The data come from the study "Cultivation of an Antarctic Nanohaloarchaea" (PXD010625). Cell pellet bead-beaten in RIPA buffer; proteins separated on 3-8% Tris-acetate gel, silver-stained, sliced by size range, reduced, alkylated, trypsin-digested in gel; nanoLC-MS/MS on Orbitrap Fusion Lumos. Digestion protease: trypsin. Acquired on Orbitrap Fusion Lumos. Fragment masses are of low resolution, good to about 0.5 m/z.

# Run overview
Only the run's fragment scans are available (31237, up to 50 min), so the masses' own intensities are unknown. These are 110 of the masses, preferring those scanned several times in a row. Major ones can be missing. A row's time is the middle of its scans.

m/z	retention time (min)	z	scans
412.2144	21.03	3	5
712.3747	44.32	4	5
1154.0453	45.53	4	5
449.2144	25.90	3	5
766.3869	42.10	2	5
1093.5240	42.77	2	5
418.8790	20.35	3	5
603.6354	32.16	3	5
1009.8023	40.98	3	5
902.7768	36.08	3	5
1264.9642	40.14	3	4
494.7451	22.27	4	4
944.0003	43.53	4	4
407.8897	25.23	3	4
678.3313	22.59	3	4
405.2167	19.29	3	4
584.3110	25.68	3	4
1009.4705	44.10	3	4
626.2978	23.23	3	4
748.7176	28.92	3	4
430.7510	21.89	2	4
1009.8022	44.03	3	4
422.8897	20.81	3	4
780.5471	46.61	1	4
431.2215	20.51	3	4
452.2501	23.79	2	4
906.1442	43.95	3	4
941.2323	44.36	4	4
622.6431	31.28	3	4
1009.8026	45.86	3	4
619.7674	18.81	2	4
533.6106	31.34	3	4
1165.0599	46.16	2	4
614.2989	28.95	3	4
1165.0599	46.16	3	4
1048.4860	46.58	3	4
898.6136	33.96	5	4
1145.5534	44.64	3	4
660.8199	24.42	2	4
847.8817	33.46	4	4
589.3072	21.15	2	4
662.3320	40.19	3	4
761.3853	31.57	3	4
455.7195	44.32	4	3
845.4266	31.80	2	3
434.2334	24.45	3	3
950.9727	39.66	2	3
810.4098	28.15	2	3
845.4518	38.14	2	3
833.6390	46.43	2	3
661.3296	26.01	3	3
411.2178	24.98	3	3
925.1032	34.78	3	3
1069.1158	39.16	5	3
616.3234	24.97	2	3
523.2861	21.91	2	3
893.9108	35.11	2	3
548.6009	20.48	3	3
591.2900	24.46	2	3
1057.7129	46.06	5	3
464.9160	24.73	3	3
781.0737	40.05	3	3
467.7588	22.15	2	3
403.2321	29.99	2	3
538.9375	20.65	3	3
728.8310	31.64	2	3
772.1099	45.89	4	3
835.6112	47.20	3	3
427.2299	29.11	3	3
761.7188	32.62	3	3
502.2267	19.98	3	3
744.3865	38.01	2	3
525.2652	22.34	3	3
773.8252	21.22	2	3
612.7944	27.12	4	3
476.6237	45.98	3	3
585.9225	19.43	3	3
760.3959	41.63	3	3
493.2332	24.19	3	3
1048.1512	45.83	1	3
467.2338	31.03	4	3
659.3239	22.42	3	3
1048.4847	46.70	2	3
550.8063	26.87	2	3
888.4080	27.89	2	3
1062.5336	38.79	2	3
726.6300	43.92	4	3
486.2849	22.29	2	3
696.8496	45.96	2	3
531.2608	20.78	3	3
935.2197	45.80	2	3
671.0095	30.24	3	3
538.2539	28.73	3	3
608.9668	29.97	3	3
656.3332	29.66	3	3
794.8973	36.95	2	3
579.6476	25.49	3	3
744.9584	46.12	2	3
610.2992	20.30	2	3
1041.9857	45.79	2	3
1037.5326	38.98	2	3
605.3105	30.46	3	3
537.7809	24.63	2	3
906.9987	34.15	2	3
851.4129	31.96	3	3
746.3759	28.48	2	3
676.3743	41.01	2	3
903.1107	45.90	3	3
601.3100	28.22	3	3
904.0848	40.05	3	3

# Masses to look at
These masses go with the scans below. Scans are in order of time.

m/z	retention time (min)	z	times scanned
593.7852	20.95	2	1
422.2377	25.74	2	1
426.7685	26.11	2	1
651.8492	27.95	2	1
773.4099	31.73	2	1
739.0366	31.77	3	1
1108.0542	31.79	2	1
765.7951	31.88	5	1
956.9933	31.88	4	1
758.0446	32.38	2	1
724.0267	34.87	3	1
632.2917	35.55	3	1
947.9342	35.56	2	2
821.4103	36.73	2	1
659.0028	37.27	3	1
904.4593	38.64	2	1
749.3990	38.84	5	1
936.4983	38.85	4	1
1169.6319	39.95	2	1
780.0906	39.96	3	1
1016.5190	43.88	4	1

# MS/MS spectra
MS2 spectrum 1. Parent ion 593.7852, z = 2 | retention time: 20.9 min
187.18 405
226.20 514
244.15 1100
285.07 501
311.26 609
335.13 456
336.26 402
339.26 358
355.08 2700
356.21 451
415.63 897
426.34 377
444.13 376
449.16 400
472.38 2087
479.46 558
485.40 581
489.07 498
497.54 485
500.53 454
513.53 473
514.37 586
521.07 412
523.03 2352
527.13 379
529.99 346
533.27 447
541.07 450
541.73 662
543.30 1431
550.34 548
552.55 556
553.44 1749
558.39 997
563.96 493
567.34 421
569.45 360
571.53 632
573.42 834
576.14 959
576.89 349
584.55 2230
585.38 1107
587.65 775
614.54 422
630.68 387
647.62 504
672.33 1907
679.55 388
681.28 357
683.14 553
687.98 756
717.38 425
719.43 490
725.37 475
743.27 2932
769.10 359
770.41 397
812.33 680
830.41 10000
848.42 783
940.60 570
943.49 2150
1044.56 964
Leading candidate: AATISAEAHC[+57.0215]R
Certainty: high, 99%
Next best: none found
Peak identities: b3-H2O 226.20; b3 244.15; y2 335.13; b4-H2O 339.26; y7²⁺ 415.63; b5-H2O 426.34; y3 or y8²⁺ 472.38; y9²⁺ 523.03; y4 543.30; y10²⁺ 558.39; y5 672.33; y6-H2O 725.37; y6 743.27; y7-H2O 812.33; y7 830.41; y8 943.49; y9 1044.56

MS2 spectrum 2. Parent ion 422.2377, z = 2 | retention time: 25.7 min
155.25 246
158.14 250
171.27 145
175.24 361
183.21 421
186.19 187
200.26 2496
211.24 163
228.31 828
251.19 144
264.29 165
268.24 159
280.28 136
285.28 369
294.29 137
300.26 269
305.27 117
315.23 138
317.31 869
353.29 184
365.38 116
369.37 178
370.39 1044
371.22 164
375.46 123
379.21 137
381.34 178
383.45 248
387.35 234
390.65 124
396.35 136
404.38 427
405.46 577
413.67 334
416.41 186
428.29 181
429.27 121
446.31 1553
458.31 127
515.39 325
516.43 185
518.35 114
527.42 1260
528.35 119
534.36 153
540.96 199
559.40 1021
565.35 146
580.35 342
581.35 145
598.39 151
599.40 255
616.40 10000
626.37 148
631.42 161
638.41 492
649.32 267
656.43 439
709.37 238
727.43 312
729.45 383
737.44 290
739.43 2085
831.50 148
Leading candidate: NLGIEAAR
Certainty: high, 99%
Next best: none found
Peak identities: y1-NH3 158.14; y1 175.24; a2 200.26; b2 228.31; b3 285.28; y3-NH3 300.26; y3 317.31; a4 370.39; y4 446.31; b5 527.42; b5 13C 528.35; y5 559.40; b6-H2O 580.35; y6-NH3 599.40; y6 616.40; y7 729.45

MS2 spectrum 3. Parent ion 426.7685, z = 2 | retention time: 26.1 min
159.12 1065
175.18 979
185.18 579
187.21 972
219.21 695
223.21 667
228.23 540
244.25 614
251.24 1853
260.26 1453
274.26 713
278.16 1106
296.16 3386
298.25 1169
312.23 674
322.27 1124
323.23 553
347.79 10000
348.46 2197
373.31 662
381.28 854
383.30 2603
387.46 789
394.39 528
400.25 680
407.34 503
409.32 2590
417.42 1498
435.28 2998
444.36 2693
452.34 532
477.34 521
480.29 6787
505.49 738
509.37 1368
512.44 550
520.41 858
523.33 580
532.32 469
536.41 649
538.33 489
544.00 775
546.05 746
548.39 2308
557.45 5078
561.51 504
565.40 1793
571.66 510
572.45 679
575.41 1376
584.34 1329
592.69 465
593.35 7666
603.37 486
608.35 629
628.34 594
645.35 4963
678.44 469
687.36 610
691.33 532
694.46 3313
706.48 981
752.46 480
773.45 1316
Leading candidate: SAHIALIK
Certainty: high, 99%
Next best: none found
Peak identities: b2 159.12; y2 260.26; b3-H2O 278.16; b3 296.16; y6²⁺ 347.79; y3 373.31; a4 381.28; y7²⁺ 383.30; b4 409.32; y4 444.36; a5 452.34; b5 480.29; y5 557.45; a6 565.40; b6-H2O 575.41; b6 593.35; a7 678.44; y6 694.46; b7 706.48

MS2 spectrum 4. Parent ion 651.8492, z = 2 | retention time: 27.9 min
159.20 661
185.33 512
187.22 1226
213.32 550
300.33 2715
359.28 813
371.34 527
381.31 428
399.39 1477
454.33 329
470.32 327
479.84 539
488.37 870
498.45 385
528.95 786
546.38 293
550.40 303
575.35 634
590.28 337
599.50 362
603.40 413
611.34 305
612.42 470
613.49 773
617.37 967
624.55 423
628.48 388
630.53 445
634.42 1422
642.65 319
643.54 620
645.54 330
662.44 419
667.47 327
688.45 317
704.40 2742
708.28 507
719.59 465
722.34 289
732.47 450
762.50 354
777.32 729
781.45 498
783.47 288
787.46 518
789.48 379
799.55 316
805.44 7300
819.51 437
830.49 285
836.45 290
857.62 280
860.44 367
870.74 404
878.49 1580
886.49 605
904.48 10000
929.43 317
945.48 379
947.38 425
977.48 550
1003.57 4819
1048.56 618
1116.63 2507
Leading candidate: SVLVVTSEEPSR
Certainty: high, 99%
Next best: none found
Peak identities: a2 159.20; b2 187.22; b3 300.33; y3 359.28; a4 371.34; b4-H2O 381.31; b4 399.39; y4 488.37; b5 498.45; y5 617.37; y6 704.40; y7-H2O 787.46; y7 805.44; y8-H2O 886.49; y8 904.48; y9 1003.57; y10 1116.63

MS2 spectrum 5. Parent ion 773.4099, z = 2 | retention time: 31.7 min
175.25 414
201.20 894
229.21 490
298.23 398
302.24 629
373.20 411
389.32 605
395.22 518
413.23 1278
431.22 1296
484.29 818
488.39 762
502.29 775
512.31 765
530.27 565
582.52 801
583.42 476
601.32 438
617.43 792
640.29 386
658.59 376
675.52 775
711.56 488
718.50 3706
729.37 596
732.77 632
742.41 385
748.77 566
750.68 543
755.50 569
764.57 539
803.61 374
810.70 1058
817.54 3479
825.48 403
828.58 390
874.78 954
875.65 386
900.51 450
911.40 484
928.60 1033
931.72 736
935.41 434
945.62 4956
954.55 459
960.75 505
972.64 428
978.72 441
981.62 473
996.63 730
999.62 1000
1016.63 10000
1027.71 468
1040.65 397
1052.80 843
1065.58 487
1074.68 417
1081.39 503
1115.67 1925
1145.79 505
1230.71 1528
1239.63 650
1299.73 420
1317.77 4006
Leading candidate: EVSDVAQVTEVTIR
Certainty: high, 99%
Next best: none found
Peak identities: y1 175.25; a2 201.20; b2 229.21; b3-H2O 298.23; y3 389.32; b4-H2O 413.23; b4 431.22; y4 488.39; a5 502.29; b5-H2O 512.31; b5 530.27; b6 601.32; y5 617.43; y6 718.50; b7 729.37; p-H2O²⁺ 764.57; y7 817.54; b8 828.58; y8-NH3 928.60; y8 945.62; y9-NH3 999.62; y9 1016.63; b10-H2O 1040.65; y10 1115.67; y11 1230.71; y12-H2O 1299.73; y12 1317.77

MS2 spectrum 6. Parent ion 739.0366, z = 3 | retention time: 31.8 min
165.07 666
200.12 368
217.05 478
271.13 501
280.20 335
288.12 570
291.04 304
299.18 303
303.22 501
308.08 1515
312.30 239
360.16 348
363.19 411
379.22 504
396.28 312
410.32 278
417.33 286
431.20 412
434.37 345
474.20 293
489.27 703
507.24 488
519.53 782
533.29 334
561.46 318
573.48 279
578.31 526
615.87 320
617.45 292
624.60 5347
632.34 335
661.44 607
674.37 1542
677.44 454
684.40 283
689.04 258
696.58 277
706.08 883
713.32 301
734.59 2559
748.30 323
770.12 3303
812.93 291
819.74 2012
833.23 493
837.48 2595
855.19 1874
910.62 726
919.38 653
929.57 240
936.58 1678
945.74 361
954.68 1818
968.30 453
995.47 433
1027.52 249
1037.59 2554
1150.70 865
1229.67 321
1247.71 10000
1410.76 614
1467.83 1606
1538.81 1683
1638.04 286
Leading candidate: FC[+57.0215]AQAVAGYPITVYGKGEQR
Certainty: high, 99%
Next best: none found
Peak identities: a2 280.20; y2 303.22; b2 308.08; b3 379.22; b4 507.24; b10²⁺ 533.29; b5 578.31; y5 617.45; y11²⁺ 624.60; y6 674.37; b6 677.44; y12²⁺ 706.08; y13²⁺ 734.59; b7 748.30; y14²⁺ 770.12; y15²⁺ 819.74; y7 837.48; y16²⁺ or b16-H2O²⁺ 855.19; y8 936.58; y18²⁺ 954.68; y9 1037.59; y10 1150.70; y11-H2O 1229.67; y11 1247.71; y12 1410.76; y13 1467.83; y14 1538.81; y15 1638.04

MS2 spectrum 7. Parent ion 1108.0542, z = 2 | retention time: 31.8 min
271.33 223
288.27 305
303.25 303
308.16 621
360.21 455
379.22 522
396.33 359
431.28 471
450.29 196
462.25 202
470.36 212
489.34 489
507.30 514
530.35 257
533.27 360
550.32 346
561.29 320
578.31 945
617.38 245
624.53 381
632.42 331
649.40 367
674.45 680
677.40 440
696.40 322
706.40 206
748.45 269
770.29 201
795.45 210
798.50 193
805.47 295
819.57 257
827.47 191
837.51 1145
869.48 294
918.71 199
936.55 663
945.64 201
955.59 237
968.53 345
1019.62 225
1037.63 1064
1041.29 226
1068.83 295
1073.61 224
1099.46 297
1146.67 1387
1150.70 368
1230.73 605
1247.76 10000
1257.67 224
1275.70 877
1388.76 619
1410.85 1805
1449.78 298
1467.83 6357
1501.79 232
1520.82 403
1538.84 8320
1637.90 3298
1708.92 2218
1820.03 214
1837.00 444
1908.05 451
The same neutral mass as scan 6, at another charge and at about the same time. The peaks in common include scan 6's y9, y10, y11, y11²⁺, y12, y13, y14 and y15.
Leading candidate: FC[+57.0215]AQAVAGYPITVYGKGEQR
Certainty: high, 99%
Next best: none found
Peak identities: y2 303.25; b2 308.16; b3 379.22; b4 507.30; a5 550.32; b5-NH3 561.29; b5 578.31; y5 617.38; y11²⁺ 624.53; a6 649.40; y6 674.45; b6 677.40; b7 748.45; b8 805.47; y7 837.51; y8 936.55; b9 968.53; y9-H2O 1019.62; y9 1037.63; y10 1150.70; y11-NH3 1230.73; y11 1247.76; y12 1410.85; y13-H2O 1449.78; y13 1467.83; y14-H2O 1520.82; y14 1538.84; y15 1637.90; y16 or b16-H2O 1708.92; y17-NH3 1820.03; y17 1837.00; y18 1908.05

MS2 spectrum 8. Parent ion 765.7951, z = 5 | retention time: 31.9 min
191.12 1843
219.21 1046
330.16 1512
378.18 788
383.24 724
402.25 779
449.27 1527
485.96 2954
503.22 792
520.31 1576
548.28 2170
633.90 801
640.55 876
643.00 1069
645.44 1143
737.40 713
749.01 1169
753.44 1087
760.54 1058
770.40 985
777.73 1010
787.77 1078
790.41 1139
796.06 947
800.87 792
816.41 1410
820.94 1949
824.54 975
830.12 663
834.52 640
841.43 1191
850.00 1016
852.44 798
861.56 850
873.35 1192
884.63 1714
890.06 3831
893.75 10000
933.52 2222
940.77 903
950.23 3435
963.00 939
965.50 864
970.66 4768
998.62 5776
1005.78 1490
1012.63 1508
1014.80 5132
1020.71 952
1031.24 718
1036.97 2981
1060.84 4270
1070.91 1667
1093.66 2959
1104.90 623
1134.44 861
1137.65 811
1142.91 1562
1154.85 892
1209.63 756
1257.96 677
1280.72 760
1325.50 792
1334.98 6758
Leading candidate: AFDDVVADPVKPGNDGSIELPDRPGHGVPLDKDALAK
Certainty: high, 99%
Next best: none found
Peak identities: a2 191.12; b2 219.21; y4 402.25; b4 449.27; y9²⁺ 485.96; a5 520.31; b5 548.28; y18³⁺ 633.90; y6 645.44; y7 760.54; y15²⁺ 787.77; y23³⁺ 800.87; y8 873.35; y17²⁺ 893.75; y18²⁺ 950.23; y9 970.66; y29³⁺ 998.62; y19-H2O²⁺ 1005.78; y19²⁺ 1014.80; b20²⁺ 1020.71; y30³⁺ 1036.97; y32³⁺ 1093.66; y24²⁺ 1257.96; y26²⁺ 1334.98

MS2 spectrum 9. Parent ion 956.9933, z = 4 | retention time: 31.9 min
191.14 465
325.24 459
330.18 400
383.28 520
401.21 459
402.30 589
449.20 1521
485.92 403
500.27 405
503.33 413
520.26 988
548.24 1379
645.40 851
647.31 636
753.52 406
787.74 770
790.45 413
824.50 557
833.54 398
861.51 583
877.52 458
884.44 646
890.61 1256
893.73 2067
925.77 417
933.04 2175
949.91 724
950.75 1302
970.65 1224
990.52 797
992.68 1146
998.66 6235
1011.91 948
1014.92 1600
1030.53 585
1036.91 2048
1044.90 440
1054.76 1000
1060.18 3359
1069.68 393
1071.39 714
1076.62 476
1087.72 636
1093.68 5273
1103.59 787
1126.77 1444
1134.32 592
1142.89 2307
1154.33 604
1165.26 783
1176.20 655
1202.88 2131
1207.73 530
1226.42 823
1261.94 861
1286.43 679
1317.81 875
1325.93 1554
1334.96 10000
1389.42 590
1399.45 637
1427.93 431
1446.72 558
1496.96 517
The same neutral mass as scan 8, in a different charge state and at about the same time. Recurring here: scan 8's y9, y9²⁺, y17²⁺, y19²⁺, y26²⁺, y29³⁺, y30³⁺ and y32³⁺.
Leading candidate: AFDDVVADPVKPGNDGSIELPDRPGHGVPLDKDALAK
Certainty: high, 99%
Next best: none found
Peak identities: a2 191.14; y4 402.30; b4 449.20; y9²⁺ 485.92; y5-NH3 500.27; a5 520.26; b5 548.24; y6 645.40; b6 647.31; b18-H2O²⁺ 890.61; y17²⁺ 893.73; y27³⁺ 933.04; y9 970.65; y29³⁺ 998.66; b20-H2O²⁺ or b20-NH3²⁺ 1011.91; y19²⁺ 1014.92; y30³⁺ 1036.91; b21-H2O²⁺ or y31³⁺ 1060.18; y10 1069.68; y20²⁺ 1071.39; y32³⁺ 1093.68; y11 or b22²⁺ 1126.77; y22-H2O²⁺ 1134.32; y22²⁺ 1142.89; y25²⁺ 1286.43; y26-H2O²⁺ 1325.93; y26²⁺ 1334.96; y29²⁺ 1496.96

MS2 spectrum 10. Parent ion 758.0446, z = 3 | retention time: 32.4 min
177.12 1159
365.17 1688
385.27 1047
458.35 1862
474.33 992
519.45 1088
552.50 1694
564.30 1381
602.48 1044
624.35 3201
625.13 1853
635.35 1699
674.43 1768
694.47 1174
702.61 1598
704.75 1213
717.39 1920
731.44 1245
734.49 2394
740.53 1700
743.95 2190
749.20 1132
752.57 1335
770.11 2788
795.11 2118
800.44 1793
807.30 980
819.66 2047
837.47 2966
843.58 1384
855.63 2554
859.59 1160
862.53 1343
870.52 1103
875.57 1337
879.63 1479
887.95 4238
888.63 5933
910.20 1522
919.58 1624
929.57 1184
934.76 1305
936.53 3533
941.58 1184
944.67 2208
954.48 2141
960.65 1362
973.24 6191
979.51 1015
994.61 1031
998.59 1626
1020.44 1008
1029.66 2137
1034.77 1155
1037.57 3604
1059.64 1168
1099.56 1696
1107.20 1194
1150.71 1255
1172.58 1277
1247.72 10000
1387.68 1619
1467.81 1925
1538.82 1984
Against scan 7, this peptide measures about 57.02 Da heavier. Shared peaks include scan 7's y7, y8, y9, y10, y11, y11²⁺, y13 and y14. Shifted by that mass: scan 7's b2 to 365.17, b4 to 564.30, b5 to 635.35, b8 to 862.53.
Leading candidate: [+57.0215]-FC[+57.0215]AQAVAGYPITVYGKGEQR
Certainty: fairly high, 85%
Next best: none found
Peak identities: a1 177.12; b2 365.17; y9²⁺ 519.45; b4 564.30; y11²⁺ 624.35; b5 635.35; y6 674.43; b6-NH3 717.39; y13²⁺ or b6 734.49; y14²⁺ 770.11; y15²⁺ or b15-H2O²⁺ 819.66; y7 837.47; b8 862.53; y17-H2O²⁺ 910.20; y8 936.53; y18²⁺ 954.48; y19²⁺ 1034.77; y9 1037.57; y10 1150.71; y11 1247.72; y13 1467.81; y14 1538.82

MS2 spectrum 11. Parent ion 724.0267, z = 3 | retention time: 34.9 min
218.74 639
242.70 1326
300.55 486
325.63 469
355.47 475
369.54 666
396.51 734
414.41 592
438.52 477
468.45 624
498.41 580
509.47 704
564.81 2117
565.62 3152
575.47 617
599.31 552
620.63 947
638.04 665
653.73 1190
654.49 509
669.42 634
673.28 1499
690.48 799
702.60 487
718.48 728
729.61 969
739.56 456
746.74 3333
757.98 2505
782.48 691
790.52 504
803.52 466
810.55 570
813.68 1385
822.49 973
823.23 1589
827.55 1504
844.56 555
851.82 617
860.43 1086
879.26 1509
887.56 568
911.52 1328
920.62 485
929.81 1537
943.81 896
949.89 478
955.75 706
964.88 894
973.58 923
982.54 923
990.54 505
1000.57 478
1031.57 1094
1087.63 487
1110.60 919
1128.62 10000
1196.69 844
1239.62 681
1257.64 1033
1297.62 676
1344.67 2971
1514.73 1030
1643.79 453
Leading candidate: AGLATLEGLSEPGFHDDLEAK
Certainty: high, 99%
Next best: none found
Peak identities: b6-H2O 509.47; y10²⁺ 564.81; y5 575.47; y12²⁺ or y6-NH3 673.28; y6 690.48; y13²⁺ 729.61; y14²⁺ 757.98; y15-H2O²⁺ 813.68; y15²⁺ 822.49; y7 827.55; y16²⁺ 879.26; y17-H2O²⁺ 920.62; y17²⁺ 929.81; y18²⁺ 964.88; y9 1031.57; y10-H2O 1110.60; y10 1128.62; b13 1196.69; y11-H2O 1239.62; y11 1257.64; y12 1344.67; y14 1514.73; y15 1643.79

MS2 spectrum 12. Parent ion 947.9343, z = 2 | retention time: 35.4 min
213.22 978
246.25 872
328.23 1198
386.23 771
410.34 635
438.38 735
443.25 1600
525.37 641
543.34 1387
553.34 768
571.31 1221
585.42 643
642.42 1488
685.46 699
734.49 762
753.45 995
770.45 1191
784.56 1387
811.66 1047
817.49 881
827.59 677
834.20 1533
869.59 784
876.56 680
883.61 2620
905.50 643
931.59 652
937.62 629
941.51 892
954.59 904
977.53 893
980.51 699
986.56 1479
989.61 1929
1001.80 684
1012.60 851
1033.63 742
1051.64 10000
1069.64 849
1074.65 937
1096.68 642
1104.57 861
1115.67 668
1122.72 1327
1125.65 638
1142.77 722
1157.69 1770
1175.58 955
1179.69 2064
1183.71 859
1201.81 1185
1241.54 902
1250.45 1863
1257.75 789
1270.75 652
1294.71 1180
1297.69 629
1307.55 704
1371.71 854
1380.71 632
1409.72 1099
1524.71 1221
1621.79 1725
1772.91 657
Leading candidate: SWPDDDGAPALQGFAGYK
Certainty: high, 99%
Next best: none found
Peak identities: a2 246.25; y4 438.38; y5 585.42; y6 642.42; y7-NH3 753.45; y7 770.45; y16²⁺ 811.66; y8 883.61; y9-NH3 937.62; b9 941.51; y9 954.59; b10 1012.60; y10-H2O 1033.63; y10 1051.64; y11 1122.72; b11 1125.65; y12 1179.69; y13 1294.71; y14 1409.72; y15 1524.71; y16 1621.79

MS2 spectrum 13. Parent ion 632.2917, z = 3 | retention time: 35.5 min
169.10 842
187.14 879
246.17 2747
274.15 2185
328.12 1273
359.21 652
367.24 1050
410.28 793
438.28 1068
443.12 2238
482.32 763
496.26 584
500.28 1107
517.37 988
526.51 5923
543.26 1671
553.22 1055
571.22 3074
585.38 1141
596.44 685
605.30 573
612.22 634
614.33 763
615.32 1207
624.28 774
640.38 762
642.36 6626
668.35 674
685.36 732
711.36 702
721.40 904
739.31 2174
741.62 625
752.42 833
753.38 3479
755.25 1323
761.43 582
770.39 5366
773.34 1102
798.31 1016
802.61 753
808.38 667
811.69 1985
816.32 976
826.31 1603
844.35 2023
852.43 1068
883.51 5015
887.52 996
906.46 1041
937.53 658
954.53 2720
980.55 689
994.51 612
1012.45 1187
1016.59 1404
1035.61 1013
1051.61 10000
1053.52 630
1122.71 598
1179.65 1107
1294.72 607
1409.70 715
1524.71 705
Same neutral mass as scan 12, in a different charge state and at about the same time. Shared peaks include that scan's y9, y10, y11, y12, y13, y14, y15 and y16²⁺.
Leading candidate: SWPDDDGAPALQGFAGYK
Certainty: high, 99%
Next best: none found
Peak identities: a2 246.17; b2 274.15; y3 367.24; y4 438.28; y10²⁺ 526.51; y5 585.38; y6-H2O 624.28; y6 642.36; y7-H2O 752.42; y7-NH3 753.38; b7-H2O 755.25; y7 770.39; b7 773.34; y16-H2O²⁺ 802.61; y16²⁺ 811.69; a8 816.32; b8-H2O 826.31; b8 844.35; y8 883.51; y9-NH3 937.53; y9 954.53; b10-H2O 994.51; b10 1012.45; y10 1051.61; y11 1122.71; y12 1179.65; y13 1294.72; y14 1409.70; y15 1524.71

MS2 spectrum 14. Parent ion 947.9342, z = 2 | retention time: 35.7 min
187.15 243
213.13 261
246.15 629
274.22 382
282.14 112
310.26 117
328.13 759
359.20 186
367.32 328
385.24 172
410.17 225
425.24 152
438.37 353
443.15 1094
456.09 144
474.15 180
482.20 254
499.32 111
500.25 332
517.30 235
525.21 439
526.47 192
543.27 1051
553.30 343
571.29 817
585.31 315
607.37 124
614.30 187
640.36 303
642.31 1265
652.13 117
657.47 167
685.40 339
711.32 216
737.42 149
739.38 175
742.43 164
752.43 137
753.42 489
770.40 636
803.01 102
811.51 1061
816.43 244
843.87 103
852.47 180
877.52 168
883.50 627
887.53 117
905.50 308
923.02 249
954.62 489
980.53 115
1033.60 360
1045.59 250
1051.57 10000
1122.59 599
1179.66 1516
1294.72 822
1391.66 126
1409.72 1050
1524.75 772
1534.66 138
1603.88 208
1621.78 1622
Same precursor as scan 12 and at about the same time. Recurring here: that scan's y10, y11, y12, y13, y14, y15, y16 and y16²⁺.
Leading candidate: SWPDDDGAPALQGFAGYK
Certainty: high, 99%
Next best: none found
Peak identities: a2 246.15; b2 274.22; y2 310.26; y3 367.32; y4 438.37; y5 585.31; y6 642.31; y7-H2O 752.43; y7-NH3 753.42; y7 770.40; y16²⁺ 811.51; a8 816.43; y8 883.50; y9 954.62; y10-H2O 1033.60; y10 1051.57; y11 1122.59; y12 1179.66; y13 1294.72; y14-H2O 1391.66; y14 1409.72; y15 1524.75; y16-H2O 1603.88; y16 1621.78

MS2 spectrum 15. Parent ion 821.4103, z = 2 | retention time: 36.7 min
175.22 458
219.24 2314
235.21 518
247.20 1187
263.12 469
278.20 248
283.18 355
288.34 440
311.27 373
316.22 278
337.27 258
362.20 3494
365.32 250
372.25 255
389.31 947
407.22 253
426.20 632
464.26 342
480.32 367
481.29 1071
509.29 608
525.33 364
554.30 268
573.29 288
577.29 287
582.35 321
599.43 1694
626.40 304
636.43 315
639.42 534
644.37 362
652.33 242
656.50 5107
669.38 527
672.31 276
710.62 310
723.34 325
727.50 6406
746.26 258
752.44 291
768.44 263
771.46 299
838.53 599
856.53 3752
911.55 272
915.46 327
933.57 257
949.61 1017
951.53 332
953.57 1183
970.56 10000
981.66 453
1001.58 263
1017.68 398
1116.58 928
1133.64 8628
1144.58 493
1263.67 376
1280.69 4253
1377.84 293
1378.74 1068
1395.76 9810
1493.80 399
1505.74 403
Leading candidate: FVDFYNEAGPITLR
Certainty: fairly high, 90%
Next best: none found
Peak identities: y1 175.22; a2 219.24; b2 247.20; y2 288.34; b3 362.20; y3-NH3 372.25; y3 389.31; a4 481.29; b4 509.29; y5-NH3 582.35; y5 599.43; y6-NH3 639.42; a5 644.37; y6 656.50; b5 672.31; y7 727.50; b6-H2O 768.44; y8-H2O 838.53; y8 856.53; b7 915.46; y9-NH3 953.57; y9 970.56; y10-NH3 1116.58; y10 1133.64; y11-NH3 1263.67; y11 1280.69; y12-H2O 1377.84; y12-NH3 1378.74; y12 1395.76

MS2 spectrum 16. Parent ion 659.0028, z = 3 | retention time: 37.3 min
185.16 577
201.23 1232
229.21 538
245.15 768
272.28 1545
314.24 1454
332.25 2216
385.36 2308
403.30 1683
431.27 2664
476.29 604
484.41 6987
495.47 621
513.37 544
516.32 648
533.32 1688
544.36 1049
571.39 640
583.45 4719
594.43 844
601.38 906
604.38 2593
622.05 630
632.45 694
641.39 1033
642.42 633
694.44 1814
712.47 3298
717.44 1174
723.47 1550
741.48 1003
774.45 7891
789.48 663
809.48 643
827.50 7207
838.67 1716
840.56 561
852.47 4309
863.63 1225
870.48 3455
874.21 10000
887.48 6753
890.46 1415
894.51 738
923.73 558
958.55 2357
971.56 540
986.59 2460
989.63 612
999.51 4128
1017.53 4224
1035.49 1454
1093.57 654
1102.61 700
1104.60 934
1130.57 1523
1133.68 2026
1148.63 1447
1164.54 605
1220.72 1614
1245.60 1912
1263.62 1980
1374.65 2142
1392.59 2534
Leading candidate: none found

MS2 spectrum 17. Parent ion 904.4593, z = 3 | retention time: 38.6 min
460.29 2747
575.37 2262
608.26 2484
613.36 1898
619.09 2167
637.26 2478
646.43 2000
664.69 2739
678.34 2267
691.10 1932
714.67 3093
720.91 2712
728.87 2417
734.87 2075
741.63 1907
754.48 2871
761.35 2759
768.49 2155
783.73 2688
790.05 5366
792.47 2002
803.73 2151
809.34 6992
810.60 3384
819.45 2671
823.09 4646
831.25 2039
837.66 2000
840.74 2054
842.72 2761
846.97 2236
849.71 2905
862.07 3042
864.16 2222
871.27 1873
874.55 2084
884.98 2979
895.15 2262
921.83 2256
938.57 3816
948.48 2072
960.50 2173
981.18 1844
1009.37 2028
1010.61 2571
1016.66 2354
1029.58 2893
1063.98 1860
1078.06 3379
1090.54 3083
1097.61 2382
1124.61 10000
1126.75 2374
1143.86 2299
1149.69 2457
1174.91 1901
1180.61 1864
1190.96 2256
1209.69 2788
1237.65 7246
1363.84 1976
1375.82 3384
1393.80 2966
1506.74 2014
Leading candidate: YSEIINKLDQLGVIDAEYADVEGR via the M+1 peak
Certainty: fairly high, 90%
Next best: none found
Peak identities: y4 460.29; y5 575.37; y6 646.43; y18³⁺ 664.69; y7-NH3 792.47; y7 809.34; b15-H2O²⁺ 842.72; y8 938.57; y9 1009.37; y10 1124.61; y11 1237.65; y13 1393.80; y14 1506.74

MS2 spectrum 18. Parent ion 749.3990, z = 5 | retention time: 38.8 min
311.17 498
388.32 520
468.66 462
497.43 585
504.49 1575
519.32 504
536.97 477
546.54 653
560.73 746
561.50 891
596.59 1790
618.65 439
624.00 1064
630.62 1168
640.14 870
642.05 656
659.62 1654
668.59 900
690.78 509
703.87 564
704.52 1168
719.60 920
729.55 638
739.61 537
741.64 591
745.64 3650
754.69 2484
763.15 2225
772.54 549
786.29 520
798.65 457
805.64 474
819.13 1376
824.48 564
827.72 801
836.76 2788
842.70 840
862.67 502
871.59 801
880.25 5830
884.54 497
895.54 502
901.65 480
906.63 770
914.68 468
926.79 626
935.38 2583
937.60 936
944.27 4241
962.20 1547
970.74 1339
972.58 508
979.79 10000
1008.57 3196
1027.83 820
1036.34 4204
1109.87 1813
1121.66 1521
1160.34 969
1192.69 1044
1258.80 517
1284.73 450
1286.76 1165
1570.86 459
Leading candidate: QPPVNPHALALASGATFIAQSFSSDALRHQEIIQK
Certainty: fairly high, 90%
Next best: none found
Peak identities: y3 388.32; b5-NH3 519.32; y10²⁺ 618.65; y5 630.62; y12²⁺ 719.60; p-H2O⁵⁺ 745.64; y13²⁺ 763.15; b8-NH3 824.48; b17²⁺ or y14²⁺ 836.76; y15²⁺ 880.25; b18-H2O²⁺ 884.54; y7 895.54; b9-NH3 937.60; y16²⁺ 944.27; y17-H2O²⁺ 970.74; y17²⁺ 979.79; b10-NH3 1008.57; y18²⁺ 1036.34; y19²⁺ 1109.87; b11-NH3 1121.66; y20²⁺ 1160.34; b12-NH3 1192.69; y23-H2O²⁺ 1258.80

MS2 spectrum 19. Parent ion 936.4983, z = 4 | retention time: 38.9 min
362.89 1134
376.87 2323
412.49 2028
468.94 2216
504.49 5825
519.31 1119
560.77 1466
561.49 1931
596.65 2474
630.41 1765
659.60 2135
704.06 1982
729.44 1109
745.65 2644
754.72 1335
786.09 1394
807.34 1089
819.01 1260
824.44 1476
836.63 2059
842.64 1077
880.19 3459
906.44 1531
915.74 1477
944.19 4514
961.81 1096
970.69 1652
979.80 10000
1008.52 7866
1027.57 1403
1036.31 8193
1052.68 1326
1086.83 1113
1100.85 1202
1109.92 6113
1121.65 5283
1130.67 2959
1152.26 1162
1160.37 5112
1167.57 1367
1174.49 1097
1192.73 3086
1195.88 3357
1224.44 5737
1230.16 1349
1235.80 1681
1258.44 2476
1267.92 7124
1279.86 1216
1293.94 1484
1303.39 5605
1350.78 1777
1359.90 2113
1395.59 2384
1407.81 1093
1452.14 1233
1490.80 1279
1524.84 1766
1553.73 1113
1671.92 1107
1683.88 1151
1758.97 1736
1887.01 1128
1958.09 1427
The same neutral mass as scan 18, in a different charge state and at about the same time. Shared peaks include that scan's y5, y15²⁺, y16²⁺, y17²⁺, y18²⁺ and y20²⁺.
Leading candidate: QPPVNPHALALASGATFIAQSFSSDALRHQEIIQK
Certainty: high, 99%
Next best: none found
Peak identities: b5-NH3 519.31; y5 630.41; b8-NH3 824.44; y14²⁺ 836.63; y15²⁺ 880.19; y16²⁺ 944.19; y17-H2O²⁺ 970.69; y17²⁺ 979.80; b10-NH3 1008.52; y18²⁺ 1036.31; y19²⁺ or b22²⁺ 1109.92; b11-NH3 1121.65; y20²⁺ 1160.37; b12-NH3 1192.73; y21²⁺ 1195.88; y22²⁺ 1224.44; y10 1235.80; y23²⁺ 1267.92; y24²⁺ 1303.39; y11 1350.78; y25²⁺ 1359.90; y26²⁺ 1395.59; b15-NH3 1407.81; y27²⁺ 1452.14; y13 1524.84; y14 1671.92; y15 1758.97; y16 1887.01; y17 1958.09

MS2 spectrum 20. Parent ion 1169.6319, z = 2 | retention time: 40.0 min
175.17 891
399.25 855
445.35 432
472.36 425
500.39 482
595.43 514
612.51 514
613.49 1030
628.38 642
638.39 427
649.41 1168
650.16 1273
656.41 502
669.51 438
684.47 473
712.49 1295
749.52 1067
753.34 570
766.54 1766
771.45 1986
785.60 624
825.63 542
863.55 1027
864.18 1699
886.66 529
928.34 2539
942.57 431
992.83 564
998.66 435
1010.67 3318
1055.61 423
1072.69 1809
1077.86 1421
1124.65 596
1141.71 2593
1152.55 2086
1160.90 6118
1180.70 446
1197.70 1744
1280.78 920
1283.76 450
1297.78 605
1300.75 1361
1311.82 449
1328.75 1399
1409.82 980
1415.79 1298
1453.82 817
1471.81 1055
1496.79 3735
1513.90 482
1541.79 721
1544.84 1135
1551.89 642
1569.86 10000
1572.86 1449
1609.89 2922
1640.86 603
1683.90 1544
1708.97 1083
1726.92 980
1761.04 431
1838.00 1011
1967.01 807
Leading candidate: ALGLEEVISERMPFPGPGLAVR
Certainty: high, 99%
Next best: none found
Peak identities: y1 175.17; y6 612.51; b6 613.49; y12²⁺ 649.41; y7 669.51; a7 684.47; b7 712.49; y8-NH3 749.52; y8 766.54; b8 825.63; y16²⁺ 863.55; y17²⁺ 928.34; y10 1010.67; y20²⁺ 1077.86; y11-NH3 1124.65; y11 1141.71; p-H2O²⁺ 1160.90; b11-NH3 1180.70; b11 1197.70; y12-NH3 1280.78; y12 1297.78; a12 1300.75; b12-NH3 1311.82; b12 1328.75; y13-NH3 1409.82; y14-NH3 1496.79; y14 1513.90; a14 1544.84; b14 1572.86; y15-NH3 1609.89; b16-H2O or y16-NH3 1708.97; b16 1726.92; y17-NH3 1838.00; y18-NH3 1967.01

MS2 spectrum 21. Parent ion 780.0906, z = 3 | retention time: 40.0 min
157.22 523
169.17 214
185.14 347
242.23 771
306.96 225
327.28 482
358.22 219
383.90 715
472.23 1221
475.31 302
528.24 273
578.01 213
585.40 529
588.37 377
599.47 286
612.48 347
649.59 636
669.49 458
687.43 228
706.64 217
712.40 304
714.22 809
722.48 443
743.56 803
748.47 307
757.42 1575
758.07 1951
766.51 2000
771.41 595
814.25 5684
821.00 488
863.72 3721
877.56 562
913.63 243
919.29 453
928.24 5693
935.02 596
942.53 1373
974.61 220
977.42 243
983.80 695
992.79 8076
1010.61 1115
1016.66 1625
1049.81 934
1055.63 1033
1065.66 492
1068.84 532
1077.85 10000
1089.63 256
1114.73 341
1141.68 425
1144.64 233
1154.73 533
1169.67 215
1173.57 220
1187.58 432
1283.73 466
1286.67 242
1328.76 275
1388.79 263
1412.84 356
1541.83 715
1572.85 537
Same neutral mass as scan 20, in a different charge state and at about the same time. The peaks in common include that scan's y7, y8, y10, y11, y12²⁺, y16²⁺, y17²⁺ and y20²⁺.
Leading candidate: ALGLEEVISERMPFPGPGLAVR
Certainty: high, 99%
Next best: none found
Peak identities: b2 185.14; b3 242.23; y8²⁺ 383.90; a6 585.40; b11²⁺ 599.47; y6 612.48; y12²⁺ 649.59; y7 669.49; b7 712.40; y13²⁺ 714.22; y14²⁺ 757.42; y8 766.51; y15²⁺ 814.25; y16²⁺ 863.72; y9 913.63; y17²⁺ 928.24; y18²⁺ 992.79; y10 1010.61; y20²⁺ 1077.85; y11 1141.68; b12 1328.76; b14 1572.85

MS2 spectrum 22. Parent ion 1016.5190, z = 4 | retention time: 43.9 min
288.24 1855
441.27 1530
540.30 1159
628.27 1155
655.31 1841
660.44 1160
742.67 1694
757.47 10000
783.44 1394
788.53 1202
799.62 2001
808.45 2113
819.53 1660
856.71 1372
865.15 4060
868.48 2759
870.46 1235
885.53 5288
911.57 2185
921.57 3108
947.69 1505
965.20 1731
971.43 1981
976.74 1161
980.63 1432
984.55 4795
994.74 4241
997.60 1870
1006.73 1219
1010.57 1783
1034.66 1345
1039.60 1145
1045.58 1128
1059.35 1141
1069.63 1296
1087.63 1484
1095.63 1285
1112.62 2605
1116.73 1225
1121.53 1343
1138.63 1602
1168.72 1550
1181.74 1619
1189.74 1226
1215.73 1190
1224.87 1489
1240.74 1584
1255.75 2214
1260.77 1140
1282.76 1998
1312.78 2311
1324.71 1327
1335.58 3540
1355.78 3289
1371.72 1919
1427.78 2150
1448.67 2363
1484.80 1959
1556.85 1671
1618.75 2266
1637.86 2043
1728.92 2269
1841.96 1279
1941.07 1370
Leading candidate: MILSDADILDRLAEGDLVVEPLDDVDQQVQPASVDLR
Certainty: fairly high, 90%
Next best: none found
Peak identities: y2 288.24; y6 660.44; y7 757.47; b16²⁺ 865.15; y8-NH3 868.48; y8 885.53; b17²⁺ 921.57; b18²⁺ 971.43; y9 984.55; b10 1087.63; y10-NH3 1095.63; y10 1112.62; y11 1240.74; y12 1355.78; b13 1427.78; b14 1556.85; b16 1728.92; b17 1841.96; b18 1941.07

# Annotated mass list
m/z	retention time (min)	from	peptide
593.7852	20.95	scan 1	AATISAEAHC[+57.0215]R
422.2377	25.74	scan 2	NLGIEAAR
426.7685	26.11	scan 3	SAHIALIK
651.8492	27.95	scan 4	SVLVVTSEEPSR
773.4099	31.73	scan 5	EVSDVAQVTEVTIR
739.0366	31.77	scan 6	FC[+57.0215]AQAVAGYPITVYGKGEQR
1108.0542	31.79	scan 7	FC[+57.0215]AQAVAGYPITVYGKGEQR
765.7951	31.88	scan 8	AFDDVVADPVKPGNDGSIELPDRPGHGVPLDKDALAK
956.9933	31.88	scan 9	AFDDVVADPVKPGNDGSIELPDRPGHGVPLDKDALAK
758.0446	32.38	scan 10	[+57.0215]-FC[+57.0215]AQAVAGYPITVYGKGEQR
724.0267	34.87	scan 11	AGLATLEGLSEPGFHDDLEAK
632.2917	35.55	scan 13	SWPDDDGAPALQGFAGYK
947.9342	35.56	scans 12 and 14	SWPDDDGAPALQGFAGYK
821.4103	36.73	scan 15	FVDFYNEAGPITLR
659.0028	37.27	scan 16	unassigned
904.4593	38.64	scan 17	YSEIINKLDQLGVIDAEYADVEGR via the M+1 peak
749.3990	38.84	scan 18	QPPVNPHALALASGATFIAQSFSSDALRHQEIIQK
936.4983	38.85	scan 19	QPPVNPHALALASGATFIAQSFSSDALRHQEIIQK
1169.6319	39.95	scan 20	ALGLEEVISERMPFPGPGLAVR
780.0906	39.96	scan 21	ALGLEEVISERMPFPGPGLAVR
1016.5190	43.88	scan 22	MILSDADILDRLAEGDLVVEPLDDVDQQVQPASVDLR